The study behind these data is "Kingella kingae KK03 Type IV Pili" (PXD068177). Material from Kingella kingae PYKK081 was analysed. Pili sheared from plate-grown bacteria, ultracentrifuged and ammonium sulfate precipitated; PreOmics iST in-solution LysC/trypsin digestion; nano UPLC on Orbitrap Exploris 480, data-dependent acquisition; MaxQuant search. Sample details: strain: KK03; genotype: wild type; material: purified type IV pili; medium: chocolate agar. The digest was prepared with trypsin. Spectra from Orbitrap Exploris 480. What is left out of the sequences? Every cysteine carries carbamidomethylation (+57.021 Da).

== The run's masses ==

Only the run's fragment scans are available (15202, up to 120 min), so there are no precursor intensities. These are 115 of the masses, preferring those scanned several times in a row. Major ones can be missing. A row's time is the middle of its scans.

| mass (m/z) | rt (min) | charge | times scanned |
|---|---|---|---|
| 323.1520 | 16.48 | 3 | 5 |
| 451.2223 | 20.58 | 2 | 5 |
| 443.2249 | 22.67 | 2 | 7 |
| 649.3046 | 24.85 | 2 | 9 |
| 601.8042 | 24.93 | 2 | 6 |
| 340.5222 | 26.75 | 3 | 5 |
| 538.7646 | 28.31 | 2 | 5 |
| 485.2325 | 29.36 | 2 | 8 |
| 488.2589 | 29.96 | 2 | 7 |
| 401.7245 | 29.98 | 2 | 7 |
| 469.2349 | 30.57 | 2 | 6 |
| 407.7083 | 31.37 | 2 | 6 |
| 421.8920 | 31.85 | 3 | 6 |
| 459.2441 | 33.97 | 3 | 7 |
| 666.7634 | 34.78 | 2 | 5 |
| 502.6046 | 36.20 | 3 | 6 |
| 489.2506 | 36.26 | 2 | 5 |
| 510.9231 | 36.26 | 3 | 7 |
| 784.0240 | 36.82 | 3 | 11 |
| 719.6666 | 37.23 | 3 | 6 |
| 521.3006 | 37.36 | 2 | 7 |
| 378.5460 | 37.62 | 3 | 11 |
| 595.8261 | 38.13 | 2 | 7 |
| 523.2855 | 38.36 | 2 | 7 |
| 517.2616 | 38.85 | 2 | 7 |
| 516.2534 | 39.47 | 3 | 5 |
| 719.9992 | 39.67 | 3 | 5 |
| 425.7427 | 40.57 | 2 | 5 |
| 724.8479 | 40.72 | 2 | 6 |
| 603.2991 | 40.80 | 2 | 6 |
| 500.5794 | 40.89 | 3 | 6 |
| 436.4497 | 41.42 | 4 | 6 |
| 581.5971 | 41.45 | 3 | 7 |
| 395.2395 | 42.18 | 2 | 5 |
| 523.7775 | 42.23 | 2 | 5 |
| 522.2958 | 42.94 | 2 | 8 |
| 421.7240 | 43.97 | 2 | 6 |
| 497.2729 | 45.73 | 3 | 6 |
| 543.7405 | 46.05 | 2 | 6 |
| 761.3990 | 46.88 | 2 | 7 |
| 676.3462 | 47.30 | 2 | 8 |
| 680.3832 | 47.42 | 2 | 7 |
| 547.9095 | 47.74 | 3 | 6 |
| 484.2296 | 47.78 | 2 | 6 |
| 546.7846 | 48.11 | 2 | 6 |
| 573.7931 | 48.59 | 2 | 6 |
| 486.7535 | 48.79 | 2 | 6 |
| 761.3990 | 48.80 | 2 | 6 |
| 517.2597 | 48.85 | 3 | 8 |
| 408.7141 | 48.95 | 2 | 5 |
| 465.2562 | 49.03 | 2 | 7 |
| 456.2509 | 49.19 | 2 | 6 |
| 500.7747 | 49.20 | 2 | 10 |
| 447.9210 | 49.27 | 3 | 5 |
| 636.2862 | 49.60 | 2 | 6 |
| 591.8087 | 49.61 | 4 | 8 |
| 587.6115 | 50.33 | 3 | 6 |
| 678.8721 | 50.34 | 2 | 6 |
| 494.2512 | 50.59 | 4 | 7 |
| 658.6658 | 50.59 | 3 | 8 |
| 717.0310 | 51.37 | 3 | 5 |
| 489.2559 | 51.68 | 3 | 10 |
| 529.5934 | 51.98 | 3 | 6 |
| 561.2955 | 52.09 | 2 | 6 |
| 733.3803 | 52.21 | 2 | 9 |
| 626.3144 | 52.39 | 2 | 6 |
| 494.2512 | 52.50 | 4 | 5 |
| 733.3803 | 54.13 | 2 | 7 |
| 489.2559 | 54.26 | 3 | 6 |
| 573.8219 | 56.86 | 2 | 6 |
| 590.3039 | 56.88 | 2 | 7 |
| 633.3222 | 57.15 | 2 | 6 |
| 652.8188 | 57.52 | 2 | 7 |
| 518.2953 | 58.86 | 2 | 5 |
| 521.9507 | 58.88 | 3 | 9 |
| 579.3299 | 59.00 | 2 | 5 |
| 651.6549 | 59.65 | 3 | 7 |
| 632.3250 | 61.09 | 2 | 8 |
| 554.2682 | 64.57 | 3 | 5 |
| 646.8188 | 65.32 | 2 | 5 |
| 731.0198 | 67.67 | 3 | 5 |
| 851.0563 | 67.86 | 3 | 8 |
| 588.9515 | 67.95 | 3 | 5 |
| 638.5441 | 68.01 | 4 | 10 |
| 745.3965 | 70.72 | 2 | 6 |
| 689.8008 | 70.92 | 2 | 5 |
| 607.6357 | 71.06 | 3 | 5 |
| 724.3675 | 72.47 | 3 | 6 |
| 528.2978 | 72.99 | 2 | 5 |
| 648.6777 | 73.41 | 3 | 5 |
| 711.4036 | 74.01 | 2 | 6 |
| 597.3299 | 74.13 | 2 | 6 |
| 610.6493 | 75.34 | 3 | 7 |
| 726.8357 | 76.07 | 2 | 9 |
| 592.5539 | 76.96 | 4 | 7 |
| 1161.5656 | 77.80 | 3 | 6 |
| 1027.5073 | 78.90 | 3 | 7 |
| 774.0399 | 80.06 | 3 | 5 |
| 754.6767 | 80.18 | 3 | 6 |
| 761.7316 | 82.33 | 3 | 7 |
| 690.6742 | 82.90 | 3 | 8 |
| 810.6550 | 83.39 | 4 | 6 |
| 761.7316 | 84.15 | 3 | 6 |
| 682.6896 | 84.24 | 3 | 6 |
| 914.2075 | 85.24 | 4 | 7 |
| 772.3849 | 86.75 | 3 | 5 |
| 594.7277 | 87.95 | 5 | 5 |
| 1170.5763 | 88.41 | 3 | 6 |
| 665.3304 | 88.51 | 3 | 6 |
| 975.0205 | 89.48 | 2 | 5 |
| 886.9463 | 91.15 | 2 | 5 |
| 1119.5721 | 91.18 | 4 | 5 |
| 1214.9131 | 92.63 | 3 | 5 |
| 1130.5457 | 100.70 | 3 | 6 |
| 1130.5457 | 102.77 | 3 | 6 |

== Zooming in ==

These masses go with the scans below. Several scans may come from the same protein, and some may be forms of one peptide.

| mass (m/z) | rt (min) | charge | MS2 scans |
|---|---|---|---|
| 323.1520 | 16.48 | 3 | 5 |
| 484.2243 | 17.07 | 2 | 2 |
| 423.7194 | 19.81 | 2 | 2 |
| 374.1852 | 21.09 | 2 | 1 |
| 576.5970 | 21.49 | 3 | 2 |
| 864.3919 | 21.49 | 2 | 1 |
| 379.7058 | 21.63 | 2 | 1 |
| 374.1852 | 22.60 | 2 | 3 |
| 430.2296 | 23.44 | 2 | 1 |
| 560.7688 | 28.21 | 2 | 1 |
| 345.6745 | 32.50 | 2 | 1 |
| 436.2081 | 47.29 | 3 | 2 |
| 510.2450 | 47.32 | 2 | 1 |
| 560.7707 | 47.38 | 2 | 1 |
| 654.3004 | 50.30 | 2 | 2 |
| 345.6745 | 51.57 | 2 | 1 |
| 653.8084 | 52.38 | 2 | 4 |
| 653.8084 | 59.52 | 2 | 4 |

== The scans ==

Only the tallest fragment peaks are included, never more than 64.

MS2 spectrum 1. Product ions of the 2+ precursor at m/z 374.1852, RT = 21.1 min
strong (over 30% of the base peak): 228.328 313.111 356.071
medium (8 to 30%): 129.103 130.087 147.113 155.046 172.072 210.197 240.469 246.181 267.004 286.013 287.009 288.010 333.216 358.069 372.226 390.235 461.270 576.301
What it could be:
  GNDAGSVK 99%
Peaks accounted for:
390.235: y4
147.113: y1
155.046: b2-NH3
576.301: y6
130.087: y1-NH3
461.270: y5
172.072: b2
246.181: y2
333.216: y3
129.103: y1-H2O
372.226: y4-H2O

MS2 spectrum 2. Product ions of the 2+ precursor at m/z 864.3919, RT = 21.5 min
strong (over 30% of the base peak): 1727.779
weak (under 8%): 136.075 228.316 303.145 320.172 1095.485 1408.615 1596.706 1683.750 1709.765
What it could be:
  YRPSECRGTTTATNGG 60%
Peaks accounted for:
1727.779: parent
1408.615: y14
303.145: b2-NH3
320.172: b2
1095.485: y11
136.075: Imm-Y

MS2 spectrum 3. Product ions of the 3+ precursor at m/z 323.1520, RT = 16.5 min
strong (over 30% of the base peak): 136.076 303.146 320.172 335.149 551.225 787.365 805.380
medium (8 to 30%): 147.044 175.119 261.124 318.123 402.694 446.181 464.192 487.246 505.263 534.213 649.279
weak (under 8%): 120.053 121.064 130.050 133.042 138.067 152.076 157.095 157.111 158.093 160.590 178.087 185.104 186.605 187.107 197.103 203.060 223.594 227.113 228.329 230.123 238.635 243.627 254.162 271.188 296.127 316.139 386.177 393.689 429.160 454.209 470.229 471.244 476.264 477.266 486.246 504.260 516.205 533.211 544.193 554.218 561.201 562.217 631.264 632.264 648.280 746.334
What it could be:
  YRPSECR 99%
Peaks accounted for:
303.146: b2-NH3
136.076: Imm-Y
335.149: y2
551.225: y4
787.365: y6-NH3
320.172: b2
464.192: y3
446.181: y3-H2O
175.119: y1
318.123: y2-NH3
402.694: y6 2+
533.211: y4-H2O
504.260: b4
486.246: b4-H2O
133.042: Imm-C(cam)
254.162: int. RP
393.689: y6-H2O 2+
158.093: y1-NH3
648.280: y5
476.264: a4
223.594: y3-H2O 2+
152.076: b2-NH3 2+
160.590: b2 2+
243.627: b4-H2O 2+

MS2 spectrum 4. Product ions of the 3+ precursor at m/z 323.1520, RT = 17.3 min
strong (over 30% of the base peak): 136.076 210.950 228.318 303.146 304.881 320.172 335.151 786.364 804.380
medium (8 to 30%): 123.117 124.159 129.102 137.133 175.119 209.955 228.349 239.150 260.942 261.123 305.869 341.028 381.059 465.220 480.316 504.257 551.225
Same precursor as scan 3. The peaks in common include that scan's b2, b4, y1, y2 and y4.
What it could be:
  YRPSECR 99%
Peaks accounted for:
303.146: b2-NH3
136.076: Imm-Y
804.380: y6
335.151: y2
786.364: y6-H2O
320.172: b2
551.225: y4
504.257: b4
175.119: y1

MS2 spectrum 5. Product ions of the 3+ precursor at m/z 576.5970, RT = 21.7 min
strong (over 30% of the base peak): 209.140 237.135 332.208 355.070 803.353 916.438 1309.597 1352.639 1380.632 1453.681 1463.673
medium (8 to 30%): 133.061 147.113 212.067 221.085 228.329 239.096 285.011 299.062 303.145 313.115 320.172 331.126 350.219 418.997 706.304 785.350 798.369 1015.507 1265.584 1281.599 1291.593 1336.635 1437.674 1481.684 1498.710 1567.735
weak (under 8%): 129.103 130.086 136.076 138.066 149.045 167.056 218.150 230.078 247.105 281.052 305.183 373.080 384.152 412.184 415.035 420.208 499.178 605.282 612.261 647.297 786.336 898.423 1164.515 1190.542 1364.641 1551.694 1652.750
What it could be:
  YRPSECRGTTTATNGG 90%
Peaks accounted for:
1352.639: a12
1380.632: b12
1309.597: b11
1463.673: b13-H2O
1453.681: a13
1481.684: b13
133.061: y2
1291.593: b11-H2O
798.369: b14 2+
1281.599: a11
303.145: b2-NH3
331.126: y4-NH3
320.172: b2
230.078: y3-NH3
1190.542: b10-H2O
1652.750: b15
247.105: y3
136.076: Imm-Y

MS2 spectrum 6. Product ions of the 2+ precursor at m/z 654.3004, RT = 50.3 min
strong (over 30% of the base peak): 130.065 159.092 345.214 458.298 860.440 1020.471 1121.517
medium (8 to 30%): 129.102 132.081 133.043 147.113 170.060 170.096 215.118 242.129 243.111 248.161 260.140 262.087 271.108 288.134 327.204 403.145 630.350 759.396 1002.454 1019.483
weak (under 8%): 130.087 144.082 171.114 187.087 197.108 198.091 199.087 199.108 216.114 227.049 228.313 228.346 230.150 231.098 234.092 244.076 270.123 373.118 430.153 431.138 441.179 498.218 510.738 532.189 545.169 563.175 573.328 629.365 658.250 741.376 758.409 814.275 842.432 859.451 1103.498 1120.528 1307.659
What it could be:
  WTCTEGN[+0.9840]LPTK 99%
Peaks accounted for:
159.092: Imm-W
345.214: y3
1020.471: y9
1121.517: y10
860.440: y8
458.298: y4
630.350: y6
759.396: y7
147.113: y1
288.134: b2
260.140: a2
133.043: Imm-C(cam)
248.161: y2
129.102: y1-H2O
403.145: int. TEGN[+0.9840]
1002.454: y9-H2O
327.204: y3-H2O
262.087: int. TC
199.108: int. PT
130.087: y1-NH3
234.092: int. TC-CO
430.153: b3-H2O
842.432: y8-H2O
741.376: y7-H2O
270.123: b2-H2O
230.150: y2-H2O
244.076: int. TC-H2O
171.114: int. PT-CO
1103.498: y10-H2O
510.738: y9 2+
573.328: y5
231.098: int. TE

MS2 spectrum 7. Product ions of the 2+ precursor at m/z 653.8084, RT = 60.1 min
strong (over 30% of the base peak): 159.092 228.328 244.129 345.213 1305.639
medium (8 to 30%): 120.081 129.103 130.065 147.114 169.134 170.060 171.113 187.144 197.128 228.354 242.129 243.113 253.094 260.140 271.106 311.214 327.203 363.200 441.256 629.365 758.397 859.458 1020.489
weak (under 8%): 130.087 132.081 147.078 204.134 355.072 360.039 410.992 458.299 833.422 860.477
Against scan 6, this peptide measures about 0.98 Da lighter. Shared peaks include that scan's y1, y3 and y4. Shifted by that mass: scan 6's y6 to 629.365, y8 to 859.458.
What it could be:
  WTCTEGNLPTK 99%
Peaks accounted for:
345.213: y3
159.092: Imm-W
129.103: y1-H2O
859.458: y8
629.365: y6
147.114: y1
327.203: y3-H2O
260.140: a2
458.299: y4
130.087: y1-NH3

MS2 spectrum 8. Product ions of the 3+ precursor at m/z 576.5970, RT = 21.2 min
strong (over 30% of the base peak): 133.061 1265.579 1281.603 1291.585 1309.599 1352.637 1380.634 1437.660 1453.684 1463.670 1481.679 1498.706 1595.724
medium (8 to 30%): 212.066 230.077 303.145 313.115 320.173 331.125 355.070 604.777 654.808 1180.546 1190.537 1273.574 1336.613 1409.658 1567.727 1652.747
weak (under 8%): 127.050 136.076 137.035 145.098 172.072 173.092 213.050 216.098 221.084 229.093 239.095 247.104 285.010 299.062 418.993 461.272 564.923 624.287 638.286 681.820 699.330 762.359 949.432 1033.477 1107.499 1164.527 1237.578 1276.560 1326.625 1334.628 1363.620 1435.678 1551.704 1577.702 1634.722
The same precursor as scan 5. Shared peaks include scan 5's b2, b11, b12, b13, b15, y2 and y3.
What it could be:
  YRPSECRGTTTATNGG 99%
Peaks accounted for:
1352.637: a12
1380.634: b12
1309.599: b11
1463.670: b13-H2O
1453.684: a13
1291.585: b11-H2O
1481.679: b13
1595.724: b14
133.061: y2
1281.603: a11
303.145: b2-NH3
1567.727: a14
331.125: y4-NH3
320.173: b2
230.077: y3-NH3
604.777: b10 2+
1652.747: b15
1190.537: b10-H2O
1577.702: b14-H2O
247.104: y3
172.072: int. NG
949.432: b7
1107.499: b9
216.098: int. TN
136.076: Imm-Y
681.820: b12-H2O 2+
1634.722: b15-H2O
145.098: int. TA-CO
173.092: int. TA
229.093: y3-H2O

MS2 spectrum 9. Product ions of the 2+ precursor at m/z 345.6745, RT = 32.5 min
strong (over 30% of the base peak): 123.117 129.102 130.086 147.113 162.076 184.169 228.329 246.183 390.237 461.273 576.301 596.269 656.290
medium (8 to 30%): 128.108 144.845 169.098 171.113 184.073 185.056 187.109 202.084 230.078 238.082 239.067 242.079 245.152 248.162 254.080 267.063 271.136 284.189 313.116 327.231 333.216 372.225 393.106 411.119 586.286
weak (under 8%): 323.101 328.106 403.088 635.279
Compared with scan 1, the neutral mass is about 57.02 Da lighter. Shared peaks include scan 1's y1, y2, y3, y4, y5 and y6.
What it could be:
  NDAGSVK 99%
Peaks accounted for:
147.113: y1
390.237: y4
461.273: y5
130.086: y1-NH3
129.102: y1-H2O
576.301: y6
246.183: y2
333.216: y3
202.084: a2
230.078: b2
372.225: y4-H2O
187.109: y4-NH3 2+

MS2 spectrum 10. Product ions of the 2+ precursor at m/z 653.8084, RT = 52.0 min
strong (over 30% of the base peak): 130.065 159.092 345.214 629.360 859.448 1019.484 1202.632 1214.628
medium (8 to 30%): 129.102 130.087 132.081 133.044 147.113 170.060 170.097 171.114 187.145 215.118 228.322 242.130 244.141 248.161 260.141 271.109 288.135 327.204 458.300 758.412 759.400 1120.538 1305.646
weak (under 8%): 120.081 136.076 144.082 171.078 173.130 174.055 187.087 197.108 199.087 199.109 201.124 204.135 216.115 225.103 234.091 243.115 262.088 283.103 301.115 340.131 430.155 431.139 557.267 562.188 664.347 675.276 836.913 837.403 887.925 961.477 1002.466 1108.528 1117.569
The same precursor as scan 7, but 8 min earlier. Recurring here: that scan's y1, y3, y4, y6 and y8.
What it could be:
  WTCTEGNLPTK 99%
Peaks accounted for:
345.214: y3
159.092: Imm-W
1019.484: y9
859.448: y8
629.360: y6
1120.538: y10
129.102: y1-H2O
758.412: y7
147.113: y1
458.300: y4
248.161: y2
288.135: b2
260.141: a2
133.044: Imm-C(cam)
327.204: y3-H2O
130.087: y1-NH3
171.114: int. PT-CO
1002.466: y9-NH3
199.109: int. PT
234.091: int. TC-CO
262.088: int. TC
301.115: int. EGN
283.103: int. EGN-H2O
430.155: b3-H2O

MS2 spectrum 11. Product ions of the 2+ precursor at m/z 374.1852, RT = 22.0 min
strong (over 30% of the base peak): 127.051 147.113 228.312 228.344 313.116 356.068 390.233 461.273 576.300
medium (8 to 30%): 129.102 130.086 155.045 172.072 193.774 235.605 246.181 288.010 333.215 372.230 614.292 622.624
Same precursor as scan 1. Recurring here: scan 1's b2, y1, y2, y3, y4, y5 and y6.
What it could be:
  GNDAGSVK 99%
Peaks accounted for:
576.300: y6
390.233: y4
461.273: y5
147.113: y1
155.045: b2-NH3
130.086: y1-NH3
246.181: y2
172.072: b2
333.215: y3
129.102: y1-H2O

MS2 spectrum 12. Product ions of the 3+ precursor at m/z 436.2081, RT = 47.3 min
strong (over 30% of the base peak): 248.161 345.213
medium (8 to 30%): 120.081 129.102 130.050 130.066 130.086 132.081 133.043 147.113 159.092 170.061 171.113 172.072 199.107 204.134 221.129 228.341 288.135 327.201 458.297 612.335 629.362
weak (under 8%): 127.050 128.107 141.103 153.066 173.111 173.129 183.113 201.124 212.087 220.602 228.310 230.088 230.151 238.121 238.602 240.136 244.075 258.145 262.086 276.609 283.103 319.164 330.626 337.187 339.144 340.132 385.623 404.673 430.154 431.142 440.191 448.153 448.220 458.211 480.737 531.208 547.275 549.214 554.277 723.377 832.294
Same neutral mass as scan 7, in a different charge state, but 13 min earlier. The peaks in common include that scan's y1, y3, y4 and y6.
What it could be:
  WTCTEGNLPTK 99%
Peaks accounted for:
345.213: y3
248.161: y2
629.362: y6
147.113: y1
159.092: Imm-W
129.102: y1-H2O
458.297: y4
130.086: y1-NH3
171.113: int. PT-CO
199.107: int. PT
288.135: b2
172.072: int. GN
327.201: y3-H2O
133.043: Imm-C(cam)
612.335: y6-NH3
230.151: y2-H2O
430.154: b3-H2O
173.111: y3 2+
262.086: int. TC
832.294: b7-NH3
549.214: b4
244.075: int. TC-H2O
448.153: int. CTEG
531.208: b4-H2O

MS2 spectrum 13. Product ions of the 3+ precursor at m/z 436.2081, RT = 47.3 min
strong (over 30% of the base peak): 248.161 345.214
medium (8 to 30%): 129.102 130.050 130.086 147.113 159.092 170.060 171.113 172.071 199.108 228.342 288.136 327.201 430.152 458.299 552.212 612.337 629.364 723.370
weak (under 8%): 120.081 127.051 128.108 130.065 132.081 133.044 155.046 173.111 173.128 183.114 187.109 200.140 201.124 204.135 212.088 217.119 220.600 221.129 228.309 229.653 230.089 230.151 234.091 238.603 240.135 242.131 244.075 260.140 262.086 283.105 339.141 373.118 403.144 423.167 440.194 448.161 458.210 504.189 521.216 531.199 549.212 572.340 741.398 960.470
Same precursor as scan 12 and at about the same time. Recurring here: scan 12's b2, b4, y1, y2, y3, y3 2+, y4 and y6.
What it could be:
  WTCTEGNLPTK 99%
Peaks accounted for:
345.214: y3
248.161: y2
147.113: y1
159.092: Imm-W
629.364: y6
129.102: y1-H2O
130.086: y1-NH3
458.299: y4
199.108: int. PT
612.337: y6-NH3
288.136: b2
171.113: int. PT-CO
430.152: b3-H2O
172.071: int. GN
327.201: y3-H2O
173.111: y3 2+
549.212: b4
133.044: Imm-C(cam)
448.161: b3
521.216: a4
230.151: y2-H2O
262.086: int. TC
260.140: a2
572.340: y5
531.199: b4-H2O
234.091: int. TC-CO
244.075: int. TC-H2O
229.653: y4 2+

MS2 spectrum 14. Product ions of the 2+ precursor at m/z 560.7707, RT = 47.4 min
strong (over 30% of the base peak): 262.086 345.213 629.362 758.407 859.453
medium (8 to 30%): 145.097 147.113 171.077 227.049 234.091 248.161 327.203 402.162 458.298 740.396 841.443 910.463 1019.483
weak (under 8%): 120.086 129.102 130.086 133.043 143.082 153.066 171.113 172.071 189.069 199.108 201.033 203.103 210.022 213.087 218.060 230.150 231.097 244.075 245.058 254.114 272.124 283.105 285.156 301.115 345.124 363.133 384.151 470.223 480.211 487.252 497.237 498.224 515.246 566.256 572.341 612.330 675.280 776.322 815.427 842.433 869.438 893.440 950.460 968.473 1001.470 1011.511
Against scan 7, this peptide measures about 186.08 Da lighter. Shared peaks include that scan's y1, y3, y4, y6 and y8.
What it could be:
  TCTEGNLPTK 99%
Peaks accounted for:
859.453: y8
345.213: y3
629.362: y6
758.407: y7
262.086: b2
234.091: a2
147.113: y1
841.443: y8-H2O
458.298: y4
248.161: y2
1019.483: y9
740.396: y7-H2O
327.203: y3-H2O
402.162: int. TEGN
133.043: Imm-C(cam)
129.102: y1-H2O
199.108: int. PT
130.086: y1-NH3
1001.470: y9-H2O
842.433: y8-NH3
231.097: int. TE
572.341: y5
301.115: int. EGN
213.087: int. TE-H2O
171.113: int. PT-CO
363.133: b3
283.105: int. EGN-H2O
230.150: y2-H2O
244.075: b2-H2O
345.124: b3-H2O
612.330: y6-NH3
203.103: int. TE-CO
285.156: int. GNL
172.071: int. GN
776.322: b7

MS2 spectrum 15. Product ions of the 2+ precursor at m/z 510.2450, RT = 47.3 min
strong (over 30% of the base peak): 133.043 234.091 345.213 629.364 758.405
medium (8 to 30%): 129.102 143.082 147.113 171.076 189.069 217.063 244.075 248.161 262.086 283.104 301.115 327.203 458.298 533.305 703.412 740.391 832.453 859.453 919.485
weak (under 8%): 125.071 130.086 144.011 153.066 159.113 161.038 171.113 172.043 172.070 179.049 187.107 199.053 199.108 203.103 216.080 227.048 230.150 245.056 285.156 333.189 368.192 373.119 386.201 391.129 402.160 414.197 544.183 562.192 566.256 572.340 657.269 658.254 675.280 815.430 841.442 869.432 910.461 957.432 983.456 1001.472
Relative to scan 14, the neutral mass is about 101.05 Da lighter. Shared peaks include scan 14's y1, y2, y3, y4, y5, y6, y7 and y8. Moved by the same mass: scan 14's b3 to 262.086 (b2 here), b7 to 675.280 (b6 here).
What it could be:
  CTEGNLPTK 99%
Peaks accounted for:
345.213: y3
758.405: y7
133.043: a1
629.364: y6
234.091: a2
859.453: y8
147.113: y1
740.391: y7-H2O
248.161: y2
262.086: b2
458.298: y4
244.075: b2-H2O
301.115: int. EGN
129.102: y1-H2O
327.203: y3-H2O
283.104: int. EGN-H2O
199.108: int. PT
130.086: y1-NH3
373.119: b3-H2O
841.442: y8-H2O
171.113: int. PT-CO
572.340: y5
658.254: b6-NH3
544.183: b5-H2O
230.150: y2-H2O
675.280: b6
657.269: b6-H2O
391.129: b3
562.192: b5
172.070: int. GN
285.156: int. GNL
402.160: int. TEGN
414.197: int. EGNL

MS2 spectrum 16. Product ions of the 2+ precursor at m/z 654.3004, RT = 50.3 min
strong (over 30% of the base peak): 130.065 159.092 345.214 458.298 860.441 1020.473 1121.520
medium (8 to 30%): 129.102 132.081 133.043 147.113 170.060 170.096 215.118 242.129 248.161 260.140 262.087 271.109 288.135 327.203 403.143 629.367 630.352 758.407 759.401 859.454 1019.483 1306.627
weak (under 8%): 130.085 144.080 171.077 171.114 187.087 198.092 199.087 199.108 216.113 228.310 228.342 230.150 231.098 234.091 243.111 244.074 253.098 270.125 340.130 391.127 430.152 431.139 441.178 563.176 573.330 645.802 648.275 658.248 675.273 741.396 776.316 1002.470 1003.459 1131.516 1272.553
Same precursor as scan 6 and at about the same time. Recurring here: that scan's y3, y4, y5, y6, y7, y8, y9 and y10.
What it could be:
  WTCTEGN[+0.9840]LPTK 99%
Peaks accounted for:
159.092: Imm-W
345.214: y3
1020.473: y9
1121.520: y10
860.441: y8
458.298: y4
630.352: y6
759.401: y7
288.135: b2
260.140: a2
147.113: y1
133.043: Imm-C(cam)
248.161: y2
129.102: y1-H2O
327.203: y3-H2O
262.087: int. TC
430.152: b3-H2O
199.108: int. PT
234.091: int. TC-CO
130.085: y1-NH3
741.396: y7-H2O
1003.459: y9-NH3
171.114: int. PT-CO
270.125: b2-H2O
1002.470: y9-H2O
573.330: y5
230.150: y2-H2O
645.802: parent-NH3 2+
231.098: int. TE

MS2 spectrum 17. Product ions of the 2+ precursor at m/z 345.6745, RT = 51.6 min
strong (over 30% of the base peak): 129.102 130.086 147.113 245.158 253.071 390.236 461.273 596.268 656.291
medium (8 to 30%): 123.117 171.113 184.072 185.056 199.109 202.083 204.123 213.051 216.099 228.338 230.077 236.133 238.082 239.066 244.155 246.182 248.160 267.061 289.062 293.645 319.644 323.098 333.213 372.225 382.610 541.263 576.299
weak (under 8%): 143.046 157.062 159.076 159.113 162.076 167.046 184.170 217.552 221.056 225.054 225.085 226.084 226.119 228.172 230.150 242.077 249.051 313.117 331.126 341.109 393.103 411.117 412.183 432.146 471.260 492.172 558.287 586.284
Same precursor as scan 9, but 19 min later. The peaks in common include scan 9's b2, y1, y2, y3, y4, y5 and y6.
What it could be:
  NDAGSVK 99%
Peaks accounted for:
147.113: y1
390.236: y4
461.273: y5
130.086: y1-NH3
129.102: y1-H2O
246.182: y2
576.299: y6
333.213: y3
230.077: b2
202.083: a2
372.225: y4-H2O
216.099: int. AGS
213.051: b2-NH3
341.109: b4-NH3
558.287: y6-H2O
331.126: int. DAGS
228.172: y2-H2O

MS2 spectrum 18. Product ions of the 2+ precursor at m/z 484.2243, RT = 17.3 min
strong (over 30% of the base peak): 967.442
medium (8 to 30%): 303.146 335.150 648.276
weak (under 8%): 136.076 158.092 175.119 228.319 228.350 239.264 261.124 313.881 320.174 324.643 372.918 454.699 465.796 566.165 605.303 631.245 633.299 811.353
Same neutral mass as scan 3, in a different charge state. Shared peaks include scan 3's b2, y1, y2 and y5.
What it could be:
  YRPSECR 95%
Peaks accounted for:
967.442: parent
648.276: y5
303.146: b2-NH3
335.150: y2
136.076: Imm-Y
320.174: b2
175.119: y1
633.299: b5
605.303: a5
324.643: y5 2+
158.092: y1-NH3
631.245: y5-NH3

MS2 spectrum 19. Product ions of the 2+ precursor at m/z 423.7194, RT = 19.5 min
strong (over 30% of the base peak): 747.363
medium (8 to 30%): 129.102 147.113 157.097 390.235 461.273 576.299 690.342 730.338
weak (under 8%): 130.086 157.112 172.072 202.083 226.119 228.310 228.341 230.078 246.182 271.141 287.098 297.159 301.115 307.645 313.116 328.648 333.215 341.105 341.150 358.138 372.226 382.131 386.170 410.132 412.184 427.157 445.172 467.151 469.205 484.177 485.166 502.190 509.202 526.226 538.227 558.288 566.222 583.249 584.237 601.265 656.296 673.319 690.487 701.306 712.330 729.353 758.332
Relative to scan 1, this peptide measures about 99.07 Da heavier. Recurring here: that scan's y1, y2, y3, y4, y5 and y6. Moved by the same mass: scan 1's b2 to 271.141 (b3 here).
What it could be:
  VGNDAGSVK 99%
Peaks accounted for:
747.363: y8
690.342: y7
461.273: y5
157.097: b2
730.338: y8-NH3
129.102: a2
576.299: y6
390.235: y4
147.113: y1
333.215: y3
246.182: y2
729.353: y8-H2O
130.086: y1-NH3
673.319: y7-NH3
287.098: int. GND
230.078: int. ND
172.072: int. GN
583.249: b7-H2O
301.115: int. NDA
372.226: y4-H2O
271.141: b3
558.288: y6-H2O
584.237: b7-NH3
358.138: int. GNDA
386.170: b4
202.083: int. ND-CO

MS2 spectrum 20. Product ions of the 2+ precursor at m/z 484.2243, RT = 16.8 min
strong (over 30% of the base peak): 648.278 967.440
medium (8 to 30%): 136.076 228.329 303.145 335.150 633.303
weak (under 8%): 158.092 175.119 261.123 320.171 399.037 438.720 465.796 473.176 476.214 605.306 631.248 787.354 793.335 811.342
The same precursor as scan 18. Recurring here: scan 18's b2, b5, y1, y2 and y5.
What it could be:
  YRPSECR 98%
Peaks accounted for:
967.440: parent
648.278: y5
303.145: b2-NH3
335.150: y2
633.303: b5
136.076: Imm-Y
320.171: b2
175.119: y1
787.354: y6-NH3
158.092: y1-NH3
793.335: b6
605.306: a5
631.248: y5-NH3

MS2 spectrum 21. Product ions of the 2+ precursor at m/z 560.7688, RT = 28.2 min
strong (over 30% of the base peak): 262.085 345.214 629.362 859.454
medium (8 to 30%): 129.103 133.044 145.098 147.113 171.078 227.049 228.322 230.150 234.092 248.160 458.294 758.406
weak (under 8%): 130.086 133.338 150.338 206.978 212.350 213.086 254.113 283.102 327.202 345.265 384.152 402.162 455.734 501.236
The same precursor as scan 14, but 19 min earlier. Shared peaks include that scan's b2, y1, y2, y3, y4, y6, y7 and y8.
What it could be:
  TCTEGNLPTK 99%
Peaks accounted for:
345.214: y3
859.454: y8
629.362: y6
262.085: b2
234.092: a2
758.406: y7
129.103: y1-H2O
147.113: y1
458.294: y4
248.160: y2
133.044: Imm-C(cam)
230.150: y2-H2O
130.086: y1-NH3
402.162: int. TEGN
327.202: y3-H2O
501.236: y9-H2O 2+

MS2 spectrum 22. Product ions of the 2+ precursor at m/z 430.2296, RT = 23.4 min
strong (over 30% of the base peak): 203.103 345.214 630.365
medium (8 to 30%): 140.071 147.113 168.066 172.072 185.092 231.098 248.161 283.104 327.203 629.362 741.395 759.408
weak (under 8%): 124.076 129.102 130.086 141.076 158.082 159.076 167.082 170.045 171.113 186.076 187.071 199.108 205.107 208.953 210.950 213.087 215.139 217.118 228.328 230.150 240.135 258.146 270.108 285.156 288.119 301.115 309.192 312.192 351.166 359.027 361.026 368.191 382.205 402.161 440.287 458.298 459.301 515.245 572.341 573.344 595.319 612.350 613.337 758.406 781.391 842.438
Compared with scan 15, the neutral mass is about 160.03 Da lighter. Shared peaks include that scan's y1, y2, y3, y4, y5, y6 and y7. Moved by the same mass: scan 15's b3 to 231.098 (b2 here), b5 to 402.161 (b4 here), b6 to 515.245 (b5 here).
What it could be:
  TEGNLPTK 99%
Peaks accounted for:
345.214: y3
203.103: a2
629.362: y6
231.098: b2
147.113: y1
327.203: y3-H2O
248.161: y2
283.104: int. EGN-H2O
172.072: int. GN
129.102: y1-H2O
285.156: int. GNL
199.108: int. PT
458.298: y4
130.086: y1-NH3
301.115: int. EGN
159.076: int. EG-CO
213.087: b2-H2O
171.113: int. PT-CO
758.406: y7
230.150: y2-H2O
187.071: int. EG
270.108: b3-H2O
402.161: b4
288.119: b3
312.192: int. LPT
440.287: y4-H2O
515.245: b5
572.341: y5

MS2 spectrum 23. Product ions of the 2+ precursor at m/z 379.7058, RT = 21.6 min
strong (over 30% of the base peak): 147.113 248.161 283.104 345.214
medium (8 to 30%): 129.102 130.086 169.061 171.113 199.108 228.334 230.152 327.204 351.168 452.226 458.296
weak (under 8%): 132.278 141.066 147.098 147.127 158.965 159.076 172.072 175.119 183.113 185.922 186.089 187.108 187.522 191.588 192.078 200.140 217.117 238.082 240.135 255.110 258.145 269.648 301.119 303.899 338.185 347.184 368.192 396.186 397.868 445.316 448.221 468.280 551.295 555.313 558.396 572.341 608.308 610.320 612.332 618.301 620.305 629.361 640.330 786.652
Against scan 22, this peptide measures about 101.05 Da lighter. Recurring here: scan 22's y1, y2, y3, y4, y5 and y6.
What it could be:
  EGNLPTK 99%
Peaks accounted for:
345.214: y3
283.104: b3-H2O
147.113: y1
248.161: y2
169.061: b2-H2O
129.102: y1-H2O
130.086: y1-NH3
199.108: int. PT
171.113: int. PT-CO
230.152: y2-H2O
327.204: y3-H2O
458.296: y4
629.361: y6
172.072: int. GN
572.341: y5
612.332: y6-NH3
396.186: b4-H2O
555.313: y5-NH3
159.076: a2

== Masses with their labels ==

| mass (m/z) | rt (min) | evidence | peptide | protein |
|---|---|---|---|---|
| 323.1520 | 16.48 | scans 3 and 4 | YRPSECR | pilA1 |
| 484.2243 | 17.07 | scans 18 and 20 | YRPSECR | pilA1 |
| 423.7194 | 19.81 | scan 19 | VGNDAGSVK | pilA1 |
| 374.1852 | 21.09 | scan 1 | GNDAGSVK | pilA1 |
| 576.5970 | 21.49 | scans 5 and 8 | YRPSECRGTTTATNGG | pilA1 |
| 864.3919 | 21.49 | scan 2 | YRPSECRGTTTATNGG (uncertain) | pilA1, if the peptide is right |
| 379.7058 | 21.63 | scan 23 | EGNLPTK | pilA1 |
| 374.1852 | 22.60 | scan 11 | GNDAGSVK | pilA1 |
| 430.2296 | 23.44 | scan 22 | TEGNLPTK | pilA1 |
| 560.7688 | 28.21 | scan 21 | TCTEGNLPTK | pilA1 |
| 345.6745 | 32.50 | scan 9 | NDAGSVK | pilA1 |
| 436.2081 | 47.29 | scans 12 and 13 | WTCTEGNLPTK | pilA1 |
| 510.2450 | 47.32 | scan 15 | CTEGNLPTK | pilA1 |
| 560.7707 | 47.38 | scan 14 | TCTEGNLPTK | pilA1 |
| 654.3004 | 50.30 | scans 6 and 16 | WTCTEGN[+0.9840]LPTK | pilA1 |
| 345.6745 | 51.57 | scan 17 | NDAGSVK | pilA1 |
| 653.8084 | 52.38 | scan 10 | WTCTEGNLPTK | pilA1 |
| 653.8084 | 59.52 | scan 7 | WTCTEGNLPTK | pilA1 |

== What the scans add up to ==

- Scans 1, 3, 4, 5, 6, 7, 8, 9, 10, 11, 12, 13, 14, 15, 16, 17, 18, 19, 20, 21, 22 and 23: 10 peptides of PilA1 (pilA1, B6SE73). These scans cover residues 121-156 of its 156 residues. Scan 2 may belong here too.